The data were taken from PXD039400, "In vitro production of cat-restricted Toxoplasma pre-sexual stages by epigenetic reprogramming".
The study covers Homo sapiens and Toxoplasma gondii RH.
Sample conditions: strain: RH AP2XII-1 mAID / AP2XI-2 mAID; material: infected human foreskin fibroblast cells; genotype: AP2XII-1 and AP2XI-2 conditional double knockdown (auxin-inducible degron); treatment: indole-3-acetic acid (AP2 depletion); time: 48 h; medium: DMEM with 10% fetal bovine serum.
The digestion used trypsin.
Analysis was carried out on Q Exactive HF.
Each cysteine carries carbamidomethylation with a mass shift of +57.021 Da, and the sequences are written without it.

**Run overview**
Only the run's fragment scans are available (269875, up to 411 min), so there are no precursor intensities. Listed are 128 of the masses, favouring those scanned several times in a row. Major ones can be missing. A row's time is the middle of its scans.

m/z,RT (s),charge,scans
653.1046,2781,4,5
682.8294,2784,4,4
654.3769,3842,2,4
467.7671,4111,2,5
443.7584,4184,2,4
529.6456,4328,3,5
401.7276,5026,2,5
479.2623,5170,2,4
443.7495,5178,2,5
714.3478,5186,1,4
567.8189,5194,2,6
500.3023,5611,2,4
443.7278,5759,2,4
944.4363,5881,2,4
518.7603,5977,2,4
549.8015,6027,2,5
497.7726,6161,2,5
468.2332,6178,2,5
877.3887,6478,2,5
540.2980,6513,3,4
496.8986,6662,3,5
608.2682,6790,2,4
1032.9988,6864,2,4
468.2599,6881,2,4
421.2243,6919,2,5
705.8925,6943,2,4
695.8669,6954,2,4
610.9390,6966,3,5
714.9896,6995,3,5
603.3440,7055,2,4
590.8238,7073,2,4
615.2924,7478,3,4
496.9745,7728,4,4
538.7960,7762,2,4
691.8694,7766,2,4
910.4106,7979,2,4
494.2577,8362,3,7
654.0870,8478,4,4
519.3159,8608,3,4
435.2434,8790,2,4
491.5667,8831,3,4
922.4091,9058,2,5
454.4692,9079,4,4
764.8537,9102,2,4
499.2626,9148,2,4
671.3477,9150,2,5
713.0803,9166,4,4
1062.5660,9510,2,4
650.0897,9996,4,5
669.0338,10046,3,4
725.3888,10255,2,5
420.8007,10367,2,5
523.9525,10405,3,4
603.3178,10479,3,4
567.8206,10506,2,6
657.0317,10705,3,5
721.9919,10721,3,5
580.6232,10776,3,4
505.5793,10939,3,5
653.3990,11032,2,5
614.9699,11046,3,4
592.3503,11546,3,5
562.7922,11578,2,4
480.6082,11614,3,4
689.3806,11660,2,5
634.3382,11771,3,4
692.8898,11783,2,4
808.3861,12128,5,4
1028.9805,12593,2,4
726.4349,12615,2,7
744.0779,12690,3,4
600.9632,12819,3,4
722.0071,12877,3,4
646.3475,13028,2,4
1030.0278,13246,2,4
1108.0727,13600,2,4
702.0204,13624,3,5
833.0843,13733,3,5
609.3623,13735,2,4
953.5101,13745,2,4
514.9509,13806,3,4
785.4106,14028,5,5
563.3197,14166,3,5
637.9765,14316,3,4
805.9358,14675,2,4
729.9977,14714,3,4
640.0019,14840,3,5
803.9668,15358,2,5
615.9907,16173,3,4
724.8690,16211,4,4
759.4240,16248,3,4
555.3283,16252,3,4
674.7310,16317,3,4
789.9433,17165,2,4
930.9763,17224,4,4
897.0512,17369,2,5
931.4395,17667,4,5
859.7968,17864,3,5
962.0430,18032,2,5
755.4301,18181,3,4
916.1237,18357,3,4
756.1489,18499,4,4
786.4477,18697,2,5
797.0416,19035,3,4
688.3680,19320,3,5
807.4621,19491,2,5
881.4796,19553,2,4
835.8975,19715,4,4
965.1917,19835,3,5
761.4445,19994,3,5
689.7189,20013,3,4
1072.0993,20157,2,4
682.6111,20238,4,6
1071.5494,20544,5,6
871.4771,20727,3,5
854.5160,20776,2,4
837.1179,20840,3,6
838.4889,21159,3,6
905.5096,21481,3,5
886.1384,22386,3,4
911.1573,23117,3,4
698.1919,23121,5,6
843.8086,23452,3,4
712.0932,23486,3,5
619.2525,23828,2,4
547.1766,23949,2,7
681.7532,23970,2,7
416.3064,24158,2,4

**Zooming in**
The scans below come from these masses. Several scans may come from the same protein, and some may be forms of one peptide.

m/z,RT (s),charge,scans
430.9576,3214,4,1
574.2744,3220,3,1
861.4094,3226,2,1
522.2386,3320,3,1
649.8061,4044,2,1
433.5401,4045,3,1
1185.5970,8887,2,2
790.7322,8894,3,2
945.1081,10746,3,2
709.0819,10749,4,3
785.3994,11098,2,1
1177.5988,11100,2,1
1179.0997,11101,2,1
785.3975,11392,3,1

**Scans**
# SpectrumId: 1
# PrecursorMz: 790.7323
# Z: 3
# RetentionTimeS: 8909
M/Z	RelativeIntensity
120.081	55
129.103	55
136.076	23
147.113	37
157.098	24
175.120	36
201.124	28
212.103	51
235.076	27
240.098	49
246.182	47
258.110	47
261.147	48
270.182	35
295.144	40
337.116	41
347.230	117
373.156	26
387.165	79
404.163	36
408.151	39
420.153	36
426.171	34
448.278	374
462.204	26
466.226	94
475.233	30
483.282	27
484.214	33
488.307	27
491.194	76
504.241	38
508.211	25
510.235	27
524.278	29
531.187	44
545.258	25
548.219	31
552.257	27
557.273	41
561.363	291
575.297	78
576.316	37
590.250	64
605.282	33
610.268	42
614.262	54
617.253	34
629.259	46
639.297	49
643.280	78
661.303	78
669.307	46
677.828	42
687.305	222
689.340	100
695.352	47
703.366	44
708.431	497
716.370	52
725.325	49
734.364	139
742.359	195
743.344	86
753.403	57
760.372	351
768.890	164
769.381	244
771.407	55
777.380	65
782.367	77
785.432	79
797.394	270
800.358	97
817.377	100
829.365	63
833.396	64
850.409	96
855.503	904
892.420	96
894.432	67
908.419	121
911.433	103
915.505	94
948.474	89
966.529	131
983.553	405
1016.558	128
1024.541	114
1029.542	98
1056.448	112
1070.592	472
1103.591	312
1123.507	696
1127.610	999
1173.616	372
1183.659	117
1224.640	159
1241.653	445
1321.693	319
Interpretation: GVISM(+15.99)ANAGPNTNGSQFFITTVK, confident
Annotated peaks:
immonium F: 120.081
a2: 129.103
y1: 147.113
b2: 157.098
int(IS): 201.124
int(PN): 212.103
int(SM(+15.99)): 235.076
y2: 246.182
b3: 270.182
int(FF): 295.144
y3: 347.230
int(NTNG): 387.165
int(M(+15.99)ANA): 404.163
int(SM(+15.99)AN): 420.153
y4: 448.278
y8-H2O 2+: 483.282
int(PNTNG): 484.214
int(SQFF): 510.235
b6-H2O: 557.273
y5: 561.363
b7: 689.340
y6: 708.431
b8-H2O: 742.359
b8-NH3: 743.344
b8: 760.372
y14-NH3 2+: 768.890
y15-NH3 2+: 797.394
b9-NH3: 800.358
y7: 855.503
y8-NH3: 966.529
y8: 983.553
y9: 1070.592
y10: 1127.610
y11-NH3: 1224.640
y11: 1241.653

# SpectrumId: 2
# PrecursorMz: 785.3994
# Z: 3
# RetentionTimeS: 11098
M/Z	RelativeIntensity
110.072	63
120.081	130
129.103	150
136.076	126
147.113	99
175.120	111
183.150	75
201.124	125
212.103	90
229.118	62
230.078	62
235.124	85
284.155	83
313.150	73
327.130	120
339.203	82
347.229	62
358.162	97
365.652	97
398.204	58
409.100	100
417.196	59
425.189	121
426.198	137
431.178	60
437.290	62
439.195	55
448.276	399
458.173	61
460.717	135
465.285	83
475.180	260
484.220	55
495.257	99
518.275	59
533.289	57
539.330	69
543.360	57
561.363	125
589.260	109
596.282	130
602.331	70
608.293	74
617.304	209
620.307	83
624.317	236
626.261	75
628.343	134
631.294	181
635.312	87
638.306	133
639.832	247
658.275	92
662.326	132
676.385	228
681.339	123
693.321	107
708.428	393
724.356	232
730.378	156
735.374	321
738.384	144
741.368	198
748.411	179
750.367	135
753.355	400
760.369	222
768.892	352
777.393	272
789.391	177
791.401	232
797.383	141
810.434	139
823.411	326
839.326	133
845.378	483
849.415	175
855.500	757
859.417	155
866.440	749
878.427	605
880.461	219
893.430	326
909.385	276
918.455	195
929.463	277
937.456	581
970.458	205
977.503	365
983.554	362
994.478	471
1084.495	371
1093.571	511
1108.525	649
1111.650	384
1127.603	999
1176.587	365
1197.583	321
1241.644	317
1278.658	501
Against scan 1, the neutral mass is about 16.00 Da lighter. Recurring here: scan 1's y3, y4, y5, y6, y7, y8, y10 and y11.
Interpretation: GVISMANAGPNTNGSQFFITTVK, fairly confident
Annotated peaks:
immonium F: 120.081
a2: 129.103
y1: 147.113
int(PNT): 313.150
b4-H2O: 339.203
y3: 347.229
y4: 448.276
y5-H2O: 543.360
y5: 561.363
y6: 708.428
y14-NH3 2+: 768.892
y14 2+: 777.393
y15-NH3 2+: 797.383
y7: 855.500
y8: 983.554
b11-H2O: 994.478
y10: 1127.603
y11: 1241.644

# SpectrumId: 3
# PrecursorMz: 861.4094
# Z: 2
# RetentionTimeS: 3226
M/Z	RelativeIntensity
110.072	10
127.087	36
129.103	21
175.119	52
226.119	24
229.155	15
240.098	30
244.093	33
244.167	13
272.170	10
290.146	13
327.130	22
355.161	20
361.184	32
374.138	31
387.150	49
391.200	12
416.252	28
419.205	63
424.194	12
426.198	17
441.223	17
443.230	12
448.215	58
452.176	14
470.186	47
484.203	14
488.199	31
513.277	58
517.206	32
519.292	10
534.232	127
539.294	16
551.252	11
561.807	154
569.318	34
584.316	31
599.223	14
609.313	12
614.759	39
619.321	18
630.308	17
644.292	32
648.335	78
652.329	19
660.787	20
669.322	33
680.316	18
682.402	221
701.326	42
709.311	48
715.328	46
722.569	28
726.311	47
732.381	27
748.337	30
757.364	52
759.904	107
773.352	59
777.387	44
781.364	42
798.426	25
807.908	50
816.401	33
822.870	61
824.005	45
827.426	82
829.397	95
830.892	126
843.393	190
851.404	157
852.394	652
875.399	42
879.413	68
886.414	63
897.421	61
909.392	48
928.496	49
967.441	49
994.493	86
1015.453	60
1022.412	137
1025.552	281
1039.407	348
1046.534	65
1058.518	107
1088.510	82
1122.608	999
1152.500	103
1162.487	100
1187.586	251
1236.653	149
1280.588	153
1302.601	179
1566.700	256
Interpretation: RFDDENFDLKHER isolated at M+1, confident
Annotated peaks:
immonium H: 110.072
y1: 175.119
b3: 419.205
y3-NH3: 424.194
y3: 441.223
b4-NH3: 517.206
b4: 534.232
y4: 569.318
y5: 682.402
p-NH3 2+: 852.394
b8: 1039.407
b9: 1152.500
y9: 1187.586
b10: 1280.588
y10: 1302.601

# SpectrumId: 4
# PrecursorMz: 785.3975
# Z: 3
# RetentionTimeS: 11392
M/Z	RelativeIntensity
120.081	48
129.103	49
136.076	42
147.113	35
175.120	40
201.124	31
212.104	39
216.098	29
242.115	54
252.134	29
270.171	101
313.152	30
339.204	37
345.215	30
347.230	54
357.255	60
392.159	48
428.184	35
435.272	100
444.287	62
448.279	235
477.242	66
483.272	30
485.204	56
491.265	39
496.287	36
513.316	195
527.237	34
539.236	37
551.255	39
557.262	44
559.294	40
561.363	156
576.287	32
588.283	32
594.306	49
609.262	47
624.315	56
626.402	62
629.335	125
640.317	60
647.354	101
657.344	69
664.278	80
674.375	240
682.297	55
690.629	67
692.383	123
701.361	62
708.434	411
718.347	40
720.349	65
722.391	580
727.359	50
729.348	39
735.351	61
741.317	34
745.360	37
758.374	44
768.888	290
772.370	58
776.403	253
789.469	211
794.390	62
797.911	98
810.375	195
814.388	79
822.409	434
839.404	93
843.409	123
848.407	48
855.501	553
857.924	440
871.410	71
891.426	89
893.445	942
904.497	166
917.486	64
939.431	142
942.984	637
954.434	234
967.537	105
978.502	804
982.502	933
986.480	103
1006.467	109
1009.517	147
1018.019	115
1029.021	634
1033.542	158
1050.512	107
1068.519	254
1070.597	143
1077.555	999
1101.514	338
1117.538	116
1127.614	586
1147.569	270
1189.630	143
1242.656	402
The same precursor as scan 2, but 5 min later. Recurring here: scan 2's y1, y3, y4, y5, y6, y7 and y10.
Interpretation: GVISMANAGPNTNGSQFFITTVK, fairly confident
Annotated peaks:
immonium F: 120.081
a2: 129.103
y1: 147.113
b4-H2O: 339.204
y3: 347.230
y4: 448.279
b6: 559.294
y5: 561.363
y6: 708.434
y14-NH3 2+: 768.888
y7: 855.501
y9: 1070.597
y10: 1127.614

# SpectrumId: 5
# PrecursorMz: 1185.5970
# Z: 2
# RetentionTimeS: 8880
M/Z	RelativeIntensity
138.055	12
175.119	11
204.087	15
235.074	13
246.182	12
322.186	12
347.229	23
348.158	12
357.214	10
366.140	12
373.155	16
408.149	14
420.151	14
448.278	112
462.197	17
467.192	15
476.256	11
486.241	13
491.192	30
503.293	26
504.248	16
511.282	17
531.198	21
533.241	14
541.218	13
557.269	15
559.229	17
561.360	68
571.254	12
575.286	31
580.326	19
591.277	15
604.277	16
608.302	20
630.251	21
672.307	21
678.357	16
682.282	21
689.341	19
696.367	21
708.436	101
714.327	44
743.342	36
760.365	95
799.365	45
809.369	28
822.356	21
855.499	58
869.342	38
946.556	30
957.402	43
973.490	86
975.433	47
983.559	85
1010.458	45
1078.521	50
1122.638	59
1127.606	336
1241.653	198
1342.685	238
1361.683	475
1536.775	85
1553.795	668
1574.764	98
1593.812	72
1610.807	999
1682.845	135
The same neutral mass as scan 1, at another charge and at about the same time. The peaks in common include that scan's y3, y4, y5, y6, y7, y8, y10 and y11.
Interpretation: GVISM(+15.99)ANAGPNTNGSQFFITTVK, confident
Annotated peaks:
int(SM(+15.99)): 235.074
y2: 246.182
y3: 347.229
int(ISM(+15.99)): 348.158
b4: 357.214
y4: 448.278
a5: 476.256
b5-H2O: 486.241
b5: 504.248
b6-H2O: 557.269
y5: 561.360
b6: 575.286
b7-NH3: 672.307
b8-CH4SO: 696.367
y6: 708.436
b8-NH3: 743.342
b8: 760.365
y7: 855.499
y8: 983.559
y10: 1127.606
y11: 1241.653
y12: 1342.685
y14-NH3: 1536.775
y14: 1553.795
y15-NH3: 1593.812
y15: 1610.807

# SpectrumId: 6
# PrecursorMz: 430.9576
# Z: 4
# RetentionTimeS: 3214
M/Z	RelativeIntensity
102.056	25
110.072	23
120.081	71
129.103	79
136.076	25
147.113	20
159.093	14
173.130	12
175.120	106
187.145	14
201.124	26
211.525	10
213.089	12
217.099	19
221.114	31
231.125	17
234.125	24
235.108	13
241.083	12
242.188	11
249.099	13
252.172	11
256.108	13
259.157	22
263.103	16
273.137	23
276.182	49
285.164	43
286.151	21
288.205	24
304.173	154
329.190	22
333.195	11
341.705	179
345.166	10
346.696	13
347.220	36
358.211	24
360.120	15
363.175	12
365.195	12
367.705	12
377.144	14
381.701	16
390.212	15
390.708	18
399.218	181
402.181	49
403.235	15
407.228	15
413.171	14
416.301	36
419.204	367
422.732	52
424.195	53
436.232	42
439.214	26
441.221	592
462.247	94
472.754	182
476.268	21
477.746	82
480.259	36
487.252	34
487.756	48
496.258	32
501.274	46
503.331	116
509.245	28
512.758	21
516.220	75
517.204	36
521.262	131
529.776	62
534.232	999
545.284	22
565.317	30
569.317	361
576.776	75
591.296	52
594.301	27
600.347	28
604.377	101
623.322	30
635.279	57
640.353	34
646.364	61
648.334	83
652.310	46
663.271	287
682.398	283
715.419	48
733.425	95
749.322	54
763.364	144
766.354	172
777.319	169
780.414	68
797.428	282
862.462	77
Interpretation: RFDDENFDLKHER, confident
Annotated peaks:
immonium E: 102.056
immonium H: 110.072
immonium F: 120.081
y1: 175.120
y3 2+: 221.114
int(FD-CO): 235.108
int(LK): 242.188
int(FD): 263.103
a2: 276.182
y4 2+: 285.164
y2-H2O: 286.151
y5-NH3 2+: 333.195
y5 2+: 341.705
int(NFD): 377.144
y6-H2O 2+: 390.212
y6-NH3 2+: 390.708
y6 2+: 399.218
b3-NH3: 402.181
b3: 419.204
y3-NH3: 424.195
y3: 441.221
y7 2+: 472.754
b4-H2O: 516.220
b4-NH3: 517.204
y8-NH3 2+: 521.262
y8 2+: 529.776
b4: 534.232
y4: 569.317
y9 2+: 594.301
a5: 635.279
b5: 663.271
y5: 682.398
a6: 749.322
b6: 777.319
y6: 797.428
Likely interfering peptide: NWEEETSLKR, 3+, precursor 431.22. Ions: y3 416.301, y4 503.331, y5 604.377, y6 733.425, y7 862.462

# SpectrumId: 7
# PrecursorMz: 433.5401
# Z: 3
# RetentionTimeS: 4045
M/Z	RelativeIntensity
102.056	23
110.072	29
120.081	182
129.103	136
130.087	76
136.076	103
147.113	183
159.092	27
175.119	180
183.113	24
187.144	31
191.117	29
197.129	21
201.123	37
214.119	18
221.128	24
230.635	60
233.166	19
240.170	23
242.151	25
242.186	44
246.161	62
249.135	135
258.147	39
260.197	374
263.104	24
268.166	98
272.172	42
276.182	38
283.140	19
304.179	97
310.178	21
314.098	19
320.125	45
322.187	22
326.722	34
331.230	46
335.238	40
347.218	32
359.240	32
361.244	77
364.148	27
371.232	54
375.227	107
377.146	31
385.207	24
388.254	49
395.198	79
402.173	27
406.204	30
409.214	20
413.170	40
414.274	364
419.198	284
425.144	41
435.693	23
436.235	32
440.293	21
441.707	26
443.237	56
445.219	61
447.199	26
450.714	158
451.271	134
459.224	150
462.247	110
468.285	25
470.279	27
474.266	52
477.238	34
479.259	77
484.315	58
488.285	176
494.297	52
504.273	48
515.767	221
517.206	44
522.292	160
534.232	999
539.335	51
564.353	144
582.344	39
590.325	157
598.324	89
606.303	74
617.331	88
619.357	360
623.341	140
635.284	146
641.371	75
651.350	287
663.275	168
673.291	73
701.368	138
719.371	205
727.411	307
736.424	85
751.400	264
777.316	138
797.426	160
Against scan 6, the neutral mass is about 422.20 Da lighter. The peaks in common include scan 6's b4, b5 and b6. Moved by the same mass: that scan's y4 to 147.113 (y1 here), y5 to 260.197 (y2 here), y6 to 375.227 (y3 here).
Interpretation: RFDDENFDLK, confident
Annotated peaks:
immonium E: 102.056
immonium F: 120.081
y1-H2O: 129.103
y1-NH3: 130.087
y1: 147.113
y2-H2O: 242.186
y2: 260.197
a2: 276.182
b2: 304.179
y3: 375.227
int(NFD): 377.146
b3-NH3: 402.173
b4-NH3: 517.206
y4: 522.292
b4: 534.232
a5: 635.284
b5: 663.275
b6: 777.316

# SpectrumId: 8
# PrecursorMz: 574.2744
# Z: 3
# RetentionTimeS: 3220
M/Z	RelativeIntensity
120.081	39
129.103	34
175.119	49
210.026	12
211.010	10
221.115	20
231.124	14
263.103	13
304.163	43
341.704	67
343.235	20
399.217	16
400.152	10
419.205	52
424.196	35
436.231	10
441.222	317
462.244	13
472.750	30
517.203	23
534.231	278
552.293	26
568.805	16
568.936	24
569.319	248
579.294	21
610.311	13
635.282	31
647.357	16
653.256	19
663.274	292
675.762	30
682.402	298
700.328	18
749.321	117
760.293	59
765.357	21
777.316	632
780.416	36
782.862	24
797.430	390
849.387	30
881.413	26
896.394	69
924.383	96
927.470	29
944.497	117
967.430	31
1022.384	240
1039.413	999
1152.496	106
The same neutral mass as scan 6, in a different charge state and at about the same time. Shared peaks include that scan's y3, y3 2+, y4, y5, y5 2+, y6, y6 2+ and y7 2+.
Interpretation: RFDDENFDLKHER, confident
Annotated peaks:
immonium F: 120.081
y1: 175.119
y3 2+: 221.115
int(FD): 263.103
y2: 304.163
y5 2+: 341.704
y6 2+: 399.217
b3: 419.205
y3-NH3: 424.196
y3: 441.222
y7 2+: 472.750
b4-NH3: 517.203
b4: 534.231
y4-NH3: 552.293
y4: 569.319
a5: 635.282
b5: 663.274
y5: 682.402
b11-H2O 2+: 700.328
a6: 749.321
b6-NH3: 760.293
b6: 777.316
y12 2+: 782.862
y6: 797.430
a7: 896.394
b7: 924.383
y7-NH3: 927.470
y7: 944.497
b8-NH3: 1022.384
b8: 1039.413
b9: 1152.496

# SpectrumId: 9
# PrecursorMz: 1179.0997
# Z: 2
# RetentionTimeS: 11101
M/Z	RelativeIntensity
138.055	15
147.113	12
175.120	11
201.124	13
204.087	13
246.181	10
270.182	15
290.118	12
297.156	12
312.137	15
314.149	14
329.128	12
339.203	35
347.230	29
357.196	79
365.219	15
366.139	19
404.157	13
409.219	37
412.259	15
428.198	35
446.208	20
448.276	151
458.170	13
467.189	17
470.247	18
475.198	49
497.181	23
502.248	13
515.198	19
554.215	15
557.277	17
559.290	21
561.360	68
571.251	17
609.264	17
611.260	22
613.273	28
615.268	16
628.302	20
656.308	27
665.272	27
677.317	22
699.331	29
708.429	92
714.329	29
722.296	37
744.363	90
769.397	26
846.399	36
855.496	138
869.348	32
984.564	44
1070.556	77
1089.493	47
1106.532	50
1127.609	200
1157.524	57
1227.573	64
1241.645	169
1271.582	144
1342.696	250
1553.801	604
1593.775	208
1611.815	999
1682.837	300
Interpretation: GVISMANAGPNTNGSQFFITTVK isolated at M+3, tentative; else GVISMANAGPN(+0.98)TNGSQFFITTVK isolated at M+2, tentative
Annotated peaks, taking the likeliest candidate:
y1: 147.113
int(IS): 201.124
y2: 246.181
b3: 270.182
int(SMA): 290.118
b4-H2O: 339.203
y3: 347.230
int(SMAN): 404.157
y4: 448.276
b5-H2O: 470.247
b6: 559.290
y5: 561.360
int(PNTNGS): 571.251
b7-NH3: 656.308
y6: 708.429
b8: 744.363
y7: 855.496
y10: 1127.609
b13: 1227.573
y11: 1241.645
y12: 1342.696
y14: 1553.801
y15-NH3: 1593.775

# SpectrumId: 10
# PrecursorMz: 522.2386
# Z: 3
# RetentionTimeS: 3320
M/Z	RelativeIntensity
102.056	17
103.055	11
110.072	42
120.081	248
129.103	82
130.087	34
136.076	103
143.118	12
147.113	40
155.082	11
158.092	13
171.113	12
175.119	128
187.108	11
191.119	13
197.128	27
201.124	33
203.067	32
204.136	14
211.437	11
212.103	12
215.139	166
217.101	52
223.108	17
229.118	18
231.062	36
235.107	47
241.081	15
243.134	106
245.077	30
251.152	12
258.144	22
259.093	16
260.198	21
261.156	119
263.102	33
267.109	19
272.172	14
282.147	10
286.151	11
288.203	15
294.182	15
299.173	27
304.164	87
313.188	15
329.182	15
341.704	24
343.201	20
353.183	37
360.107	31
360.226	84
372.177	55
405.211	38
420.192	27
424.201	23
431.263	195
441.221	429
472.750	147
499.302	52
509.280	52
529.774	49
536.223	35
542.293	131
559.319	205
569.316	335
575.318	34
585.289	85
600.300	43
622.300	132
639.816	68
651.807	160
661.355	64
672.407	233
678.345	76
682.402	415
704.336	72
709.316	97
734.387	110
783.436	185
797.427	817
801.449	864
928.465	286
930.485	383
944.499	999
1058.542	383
Against scan 6, the neutral mass is about 156.11 Da lighter. The peaks in common include that scan's y1, y3, y4, y5, y5 2+, y6, y7 2+ and y8 2+. Moved by the same mass: that scan's b3 to 263.102 (b2 here).
Interpretation: FDDENFDLKHER, confident
Annotated peaks:
immonium E: 102.056
immonium H: 110.072
immonium F: 120.081
y1-NH3: 158.092
y1: 175.119
int(DL-CO): 201.124
int(DD-CO): 203.067
int(DL): 229.118
int(DD): 231.062
a2: 235.107
int(DE): 245.077
b2: 263.102
int(HE): 267.109
y2-H2O: 286.151
y2: 304.164
y5 2+: 341.704
int(DDE): 360.107
y3: 441.221
y7 2+: 472.750
y8 2+: 529.774
y4: 569.316
y9-H2O 2+: 585.289
y10 2+: 651.807
y5: 682.402
y11 2+: 709.316
y6: 797.427
y7: 944.499
y8: 1058.542
Likely interfering peptide: LEELQAVGGK, 2+, precursor 522.29. Ions: y1 147.113, y2 204.136, b2 243.134, y3 261.156, y4 360.226, b3 372.177, y5 431.263, y6 559.319, y7 672.407, y8 801.449, y9 930.485

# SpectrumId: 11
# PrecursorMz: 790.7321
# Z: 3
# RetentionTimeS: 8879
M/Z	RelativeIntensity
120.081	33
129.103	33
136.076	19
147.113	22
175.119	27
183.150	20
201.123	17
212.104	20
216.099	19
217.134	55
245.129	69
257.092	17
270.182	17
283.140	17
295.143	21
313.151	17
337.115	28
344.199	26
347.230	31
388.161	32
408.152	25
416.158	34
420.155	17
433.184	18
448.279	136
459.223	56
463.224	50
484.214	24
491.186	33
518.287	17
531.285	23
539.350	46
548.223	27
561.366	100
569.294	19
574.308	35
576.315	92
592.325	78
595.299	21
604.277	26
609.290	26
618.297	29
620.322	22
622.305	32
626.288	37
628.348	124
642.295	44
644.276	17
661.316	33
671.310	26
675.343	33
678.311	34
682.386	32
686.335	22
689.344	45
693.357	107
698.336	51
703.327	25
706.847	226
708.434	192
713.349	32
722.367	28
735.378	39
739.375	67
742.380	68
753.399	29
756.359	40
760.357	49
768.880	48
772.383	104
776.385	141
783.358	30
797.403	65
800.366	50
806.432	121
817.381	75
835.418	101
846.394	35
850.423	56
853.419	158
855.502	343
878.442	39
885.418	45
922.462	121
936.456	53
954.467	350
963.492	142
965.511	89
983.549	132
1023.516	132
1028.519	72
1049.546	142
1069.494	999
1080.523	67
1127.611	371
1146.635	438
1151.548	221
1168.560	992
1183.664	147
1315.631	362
Same precursor as scan 1. Shared peaks include scan 1's y1, y3, y4, y5, y6, y7, y8 and y10.
Interpretation: GVISM(+15.99)ANAGPNTNGSQFFITTVK, confident
Annotated peaks:
immonium F: 120.081
a2: 129.103
y1: 147.113
b3: 270.182
y3: 347.230
y4: 448.279
y5: 561.366
b7-H2O: 671.310
y6: 708.434
b8: 760.357
y14-NH3 2+: 768.880
y15-NH3 2+: 797.403
b9-NH3: 800.366
b9: 817.381
y7: 855.502
y8: 983.549
y10: 1127.611

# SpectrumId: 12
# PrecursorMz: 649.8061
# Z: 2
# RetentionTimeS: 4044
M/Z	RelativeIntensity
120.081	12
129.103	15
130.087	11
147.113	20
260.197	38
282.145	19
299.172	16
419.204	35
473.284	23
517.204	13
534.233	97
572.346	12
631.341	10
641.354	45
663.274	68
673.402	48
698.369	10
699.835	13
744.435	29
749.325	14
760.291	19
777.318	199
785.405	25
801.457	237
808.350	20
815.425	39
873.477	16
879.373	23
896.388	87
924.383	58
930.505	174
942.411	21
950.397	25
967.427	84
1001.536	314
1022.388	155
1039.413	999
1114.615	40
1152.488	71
The same neutral mass as scan 7, in a different charge state and at about the same time. Shared peaks include that scan's b4, b5, b6, y1 and y2.
Interpretation: RFDDENFDLK, confident
Annotated peaks:
immonium F: 120.081
y1-H2O: 129.103
y1-NH3: 130.087
y1: 147.113
y2: 260.197
b3: 419.204
b4-NH3: 517.204
b4: 534.233
b5: 663.274
a6: 749.325
b6-NH3: 760.291
b6: 777.318
a7: 896.388
b7: 924.383
b8-NH3: 1022.388
b8: 1039.413
b9: 1152.488
Likely interfering peptide: QGIAEGATVALGGR, 2+, precursor 650.36. Ions: b3 299.172, y5 473.284, y7 673.402, y8 744.435, y9 801.457, y10 930.505, y11 1001.536

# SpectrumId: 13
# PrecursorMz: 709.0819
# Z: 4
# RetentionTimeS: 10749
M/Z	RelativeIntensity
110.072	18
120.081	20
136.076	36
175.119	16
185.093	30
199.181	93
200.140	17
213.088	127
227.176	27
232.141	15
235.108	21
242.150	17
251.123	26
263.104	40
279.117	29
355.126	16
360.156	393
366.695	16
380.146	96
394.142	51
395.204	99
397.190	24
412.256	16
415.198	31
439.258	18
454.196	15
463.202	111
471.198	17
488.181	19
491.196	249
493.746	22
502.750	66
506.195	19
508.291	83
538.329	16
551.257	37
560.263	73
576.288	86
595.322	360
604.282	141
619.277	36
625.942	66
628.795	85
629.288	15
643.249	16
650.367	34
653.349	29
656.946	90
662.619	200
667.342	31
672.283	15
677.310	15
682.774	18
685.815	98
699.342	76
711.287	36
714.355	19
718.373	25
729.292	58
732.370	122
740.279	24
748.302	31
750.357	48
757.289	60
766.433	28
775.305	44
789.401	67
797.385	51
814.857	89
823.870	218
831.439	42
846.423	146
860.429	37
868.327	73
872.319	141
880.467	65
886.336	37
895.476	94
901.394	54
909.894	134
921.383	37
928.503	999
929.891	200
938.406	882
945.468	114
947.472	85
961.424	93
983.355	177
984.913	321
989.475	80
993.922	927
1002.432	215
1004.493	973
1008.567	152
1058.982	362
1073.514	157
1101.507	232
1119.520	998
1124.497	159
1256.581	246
Interpretation: IIPDFMIQGGDFENHN(+0.98)GTGGHSIYGR, confident
Annotated peaks:
immonium H: 110.072
immonium F: 120.081
immonium Y: 136.076
y1: 175.119
int(PD-CO): 185.093
a2: 199.181
int(PD): 213.088
b2: 227.176
y2: 232.141
int(DF-CO): 235.108
int(IQ): 242.150
int(FM-CO): 251.123
int(DF): 263.104
int(FM): 279.117
int(PDF): 360.156
y6 2+: 366.695
int(DFM): 394.142
y3: 395.204
y8-NH3 2+: 415.198
b4: 439.258
int(PDFM): 491.196
y10-H2O 2+: 493.746
y10 2+: 502.750
y4: 508.291
y11-H2O 2+: 551.257
y11 2+: 560.263
y5: 595.322
int(PDFMI): 604.282
y18 3+: 625.942
y12 2+: 628.795
y13 2+: 685.815
y7: 789.401
y15 2+: 823.870
y8: 846.423
y17 2+: 909.894
y18-NH3 2+: 929.891
y18 2+: 938.406
y9: 947.472
y19-NH3 2+: 993.922
y19 2+: 1002.432
y10: 1004.493
y20 2+: 1058.982
y11-H2O: 1101.507
y11: 1119.520
y21 2+: 1124.497
y12: 1256.581

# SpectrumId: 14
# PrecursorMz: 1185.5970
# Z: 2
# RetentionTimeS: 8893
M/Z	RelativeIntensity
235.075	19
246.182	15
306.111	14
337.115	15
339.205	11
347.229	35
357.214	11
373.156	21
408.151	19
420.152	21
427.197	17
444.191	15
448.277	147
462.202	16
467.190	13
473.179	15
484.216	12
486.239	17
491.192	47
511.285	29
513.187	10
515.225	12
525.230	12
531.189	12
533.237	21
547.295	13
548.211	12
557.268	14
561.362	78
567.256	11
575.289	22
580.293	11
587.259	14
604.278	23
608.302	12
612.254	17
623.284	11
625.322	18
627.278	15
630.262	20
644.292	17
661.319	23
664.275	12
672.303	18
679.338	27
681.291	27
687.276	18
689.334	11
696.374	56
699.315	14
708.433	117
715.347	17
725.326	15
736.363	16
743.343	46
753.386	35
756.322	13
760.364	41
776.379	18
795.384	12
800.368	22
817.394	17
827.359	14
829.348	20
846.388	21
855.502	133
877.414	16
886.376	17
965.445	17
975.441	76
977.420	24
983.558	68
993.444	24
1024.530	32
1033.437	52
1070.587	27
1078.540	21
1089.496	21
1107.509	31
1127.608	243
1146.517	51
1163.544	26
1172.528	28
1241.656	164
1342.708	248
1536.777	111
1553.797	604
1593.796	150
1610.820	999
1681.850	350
The same precursor as scan 5 and at about the same time. Recurring here: scan 5's y6, y7, y8, y10, y11, y12, y14 and y15.
Interpretation: GVISM(+15.99)ANAGPNTNGSQFFITTVK, confident
Annotated peaks:
int(SM(+15.99)): 235.075
y2: 246.182
int(SM(+15.99)A): 306.111
b4-H2O: 339.205
y3: 347.229
b4: 357.214
int(SM(+15.99)AN): 420.152
int(PNTN): 427.197
y4: 448.277
int(PNTNG): 484.216
b5-H2O: 486.239
b6-CH4SO: 511.285
a6: 547.295
b6-H2O: 557.268
y5: 561.362
b6: 575.289
b7-NH3: 672.303
b7: 689.334
y6: 708.433
b8-NH3: 743.343
b9-CH4SO: 753.386
b8: 760.364
b9-NH3: 800.368
b9: 817.394
y7: 855.502
y8: 983.558
y9: 1070.587
y10: 1127.608
y11: 1241.656
y12: 1342.708
y14-NH3: 1536.777
y14: 1553.797
y15-NH3: 1593.796
y15: 1610.820
y16: 1681.850

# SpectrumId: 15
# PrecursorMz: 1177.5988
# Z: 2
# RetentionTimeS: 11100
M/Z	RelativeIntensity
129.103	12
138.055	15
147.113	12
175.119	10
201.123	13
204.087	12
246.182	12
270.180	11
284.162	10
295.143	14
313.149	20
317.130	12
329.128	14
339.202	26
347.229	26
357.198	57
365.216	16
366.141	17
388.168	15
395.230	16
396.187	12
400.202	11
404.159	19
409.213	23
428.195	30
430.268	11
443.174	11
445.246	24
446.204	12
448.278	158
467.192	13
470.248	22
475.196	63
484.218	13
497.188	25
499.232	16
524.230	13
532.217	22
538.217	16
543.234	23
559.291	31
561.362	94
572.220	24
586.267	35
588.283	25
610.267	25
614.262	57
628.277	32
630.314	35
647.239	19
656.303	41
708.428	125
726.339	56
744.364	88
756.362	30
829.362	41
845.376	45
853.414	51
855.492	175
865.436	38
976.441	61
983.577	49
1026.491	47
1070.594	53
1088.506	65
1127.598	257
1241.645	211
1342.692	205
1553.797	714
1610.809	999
Same neutral mass as scan 2, at another charge and at about the same time. Recurring here: scan 2's y1, y3, y4, y5, y6, y7, y10 and y11.
Interpretation: GVISMANAGPNTNGSQFFITTVK, confident
Annotated peaks:
a2: 129.103
y1: 147.113
int(IS): 201.123
y2: 246.182
b3: 270.180
int(FF): 295.143
int(PNT): 313.149
b4-H2O: 339.202
y3: 347.229
int(SMAN): 404.159
y4-H2O: 430.268
y4: 448.278
b5-H2O: 470.248
b6: 559.291
y5: 561.362
b7-NH3: 656.303
y6: 708.428
b8: 744.364
y7: 855.492
y9: 1070.594
y10: 1127.598
y11: 1241.645
y12: 1342.692
y14: 1553.797
y15: 1610.809

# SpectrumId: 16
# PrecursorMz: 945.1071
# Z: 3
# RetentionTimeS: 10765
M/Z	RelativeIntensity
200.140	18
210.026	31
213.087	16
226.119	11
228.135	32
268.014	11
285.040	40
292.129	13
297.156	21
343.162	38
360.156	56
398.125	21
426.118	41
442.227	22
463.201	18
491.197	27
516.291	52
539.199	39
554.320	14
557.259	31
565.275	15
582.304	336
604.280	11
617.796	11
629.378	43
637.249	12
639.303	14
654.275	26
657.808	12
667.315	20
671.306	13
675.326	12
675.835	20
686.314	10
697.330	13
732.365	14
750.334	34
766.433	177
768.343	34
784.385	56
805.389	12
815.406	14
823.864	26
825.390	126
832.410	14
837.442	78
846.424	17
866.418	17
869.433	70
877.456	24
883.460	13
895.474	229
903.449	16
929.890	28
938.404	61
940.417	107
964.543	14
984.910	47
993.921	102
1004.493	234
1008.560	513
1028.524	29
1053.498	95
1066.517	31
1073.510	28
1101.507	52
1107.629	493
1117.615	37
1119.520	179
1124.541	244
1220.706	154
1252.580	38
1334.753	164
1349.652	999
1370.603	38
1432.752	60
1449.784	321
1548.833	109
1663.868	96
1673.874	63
Same neutral mass as scan 13, in a different charge state and at about the same time. Shared peaks include that scan's y8, y10, y11, y15 2+ and y18 2+.
Interpretation: IIPDFMIQGGDFENHN(+0.98)GTGGHSIYGR, fairly confident
Annotated peaks:
y6: 732.365
y14 2+: 750.334
y15 2+: 823.864
y8: 846.424
y18-NH3 2+: 929.890
y18 2+: 938.404
y19-NH3 2+: 993.921
y10: 1004.493
y11-H2O: 1101.507
y11: 1119.520
y13: 1370.603

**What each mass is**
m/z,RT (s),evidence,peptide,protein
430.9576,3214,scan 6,RFDDENFDLKHER,Peptidyl-prolyl cis-trans isomerase (B9PYI6)
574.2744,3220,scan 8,RFDDENFDLKHER,Peptidyl-prolyl cis-trans isomerase (B9PYI6)
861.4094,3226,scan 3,RFDDENFDLKHER isolated at M+1,Peptidyl-prolyl cis-trans isomerase (B9PYI6)
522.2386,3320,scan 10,FDDENFDLKHER,Peptidyl-prolyl cis-trans isomerase (B9PYI6)
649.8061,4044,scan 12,RFDDENFDLK,Peptidyl-prolyl cis-trans isomerase (B9PYI6)
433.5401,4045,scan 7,RFDDENFDLK,Peptidyl-prolyl cis-trans isomerase (B9PYI6)
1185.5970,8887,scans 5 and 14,GVISM(+15.99)ANAGPNTNGSQFFITTVK,Peptidyl-prolyl cis-trans isomerase (B9PYI6)
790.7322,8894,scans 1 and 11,GVISM(+15.99)ANAGPNTNGSQFFITTVK,Peptidyl-prolyl cis-trans isomerase (B9PYI6)
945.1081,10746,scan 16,IIPDFMIQGGDFENHN(+0.98)GTGGHSIYGR,Peptidyl-prolyl cis-trans isomerase (B9PYI6)
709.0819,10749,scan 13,IIPDFMIQGGDFENHN(+0.98)GTGGHSIYGR,Peptidyl-prolyl cis-trans isomerase (B9PYI6)
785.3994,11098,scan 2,GVISMANAGPNTNGSQFFITTVK,Peptidyl-prolyl cis-trans isomerase (B9PYI6)
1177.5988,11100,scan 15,GVISMANAGPNTNGSQFFITTVK,Peptidyl-prolyl cis-trans isomerase (B9PYI6)
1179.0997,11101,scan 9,GVISMANAGPNTNGSQFFITTVK isolated at M+3 (uncertain),Peptidyl-prolyl cis-trans isomerase (B9PYI6)
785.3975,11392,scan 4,GVISMANAGPNTNGSQFFITTVK,Peptidyl-prolyl cis-trans isomerase (B9PYI6)

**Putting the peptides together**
- Scans 1, 2, 3, 4, 5, 6, 7, 8, 9, 10, 11, 12, 13, 14, 15 and 16: 5 peptides of Peptidyl-prolyl cis-trans isomerase (BN1205_051860, B9PYI6, Toxoplasma gondii). These scans cover residues 70-131 of its 179 residues.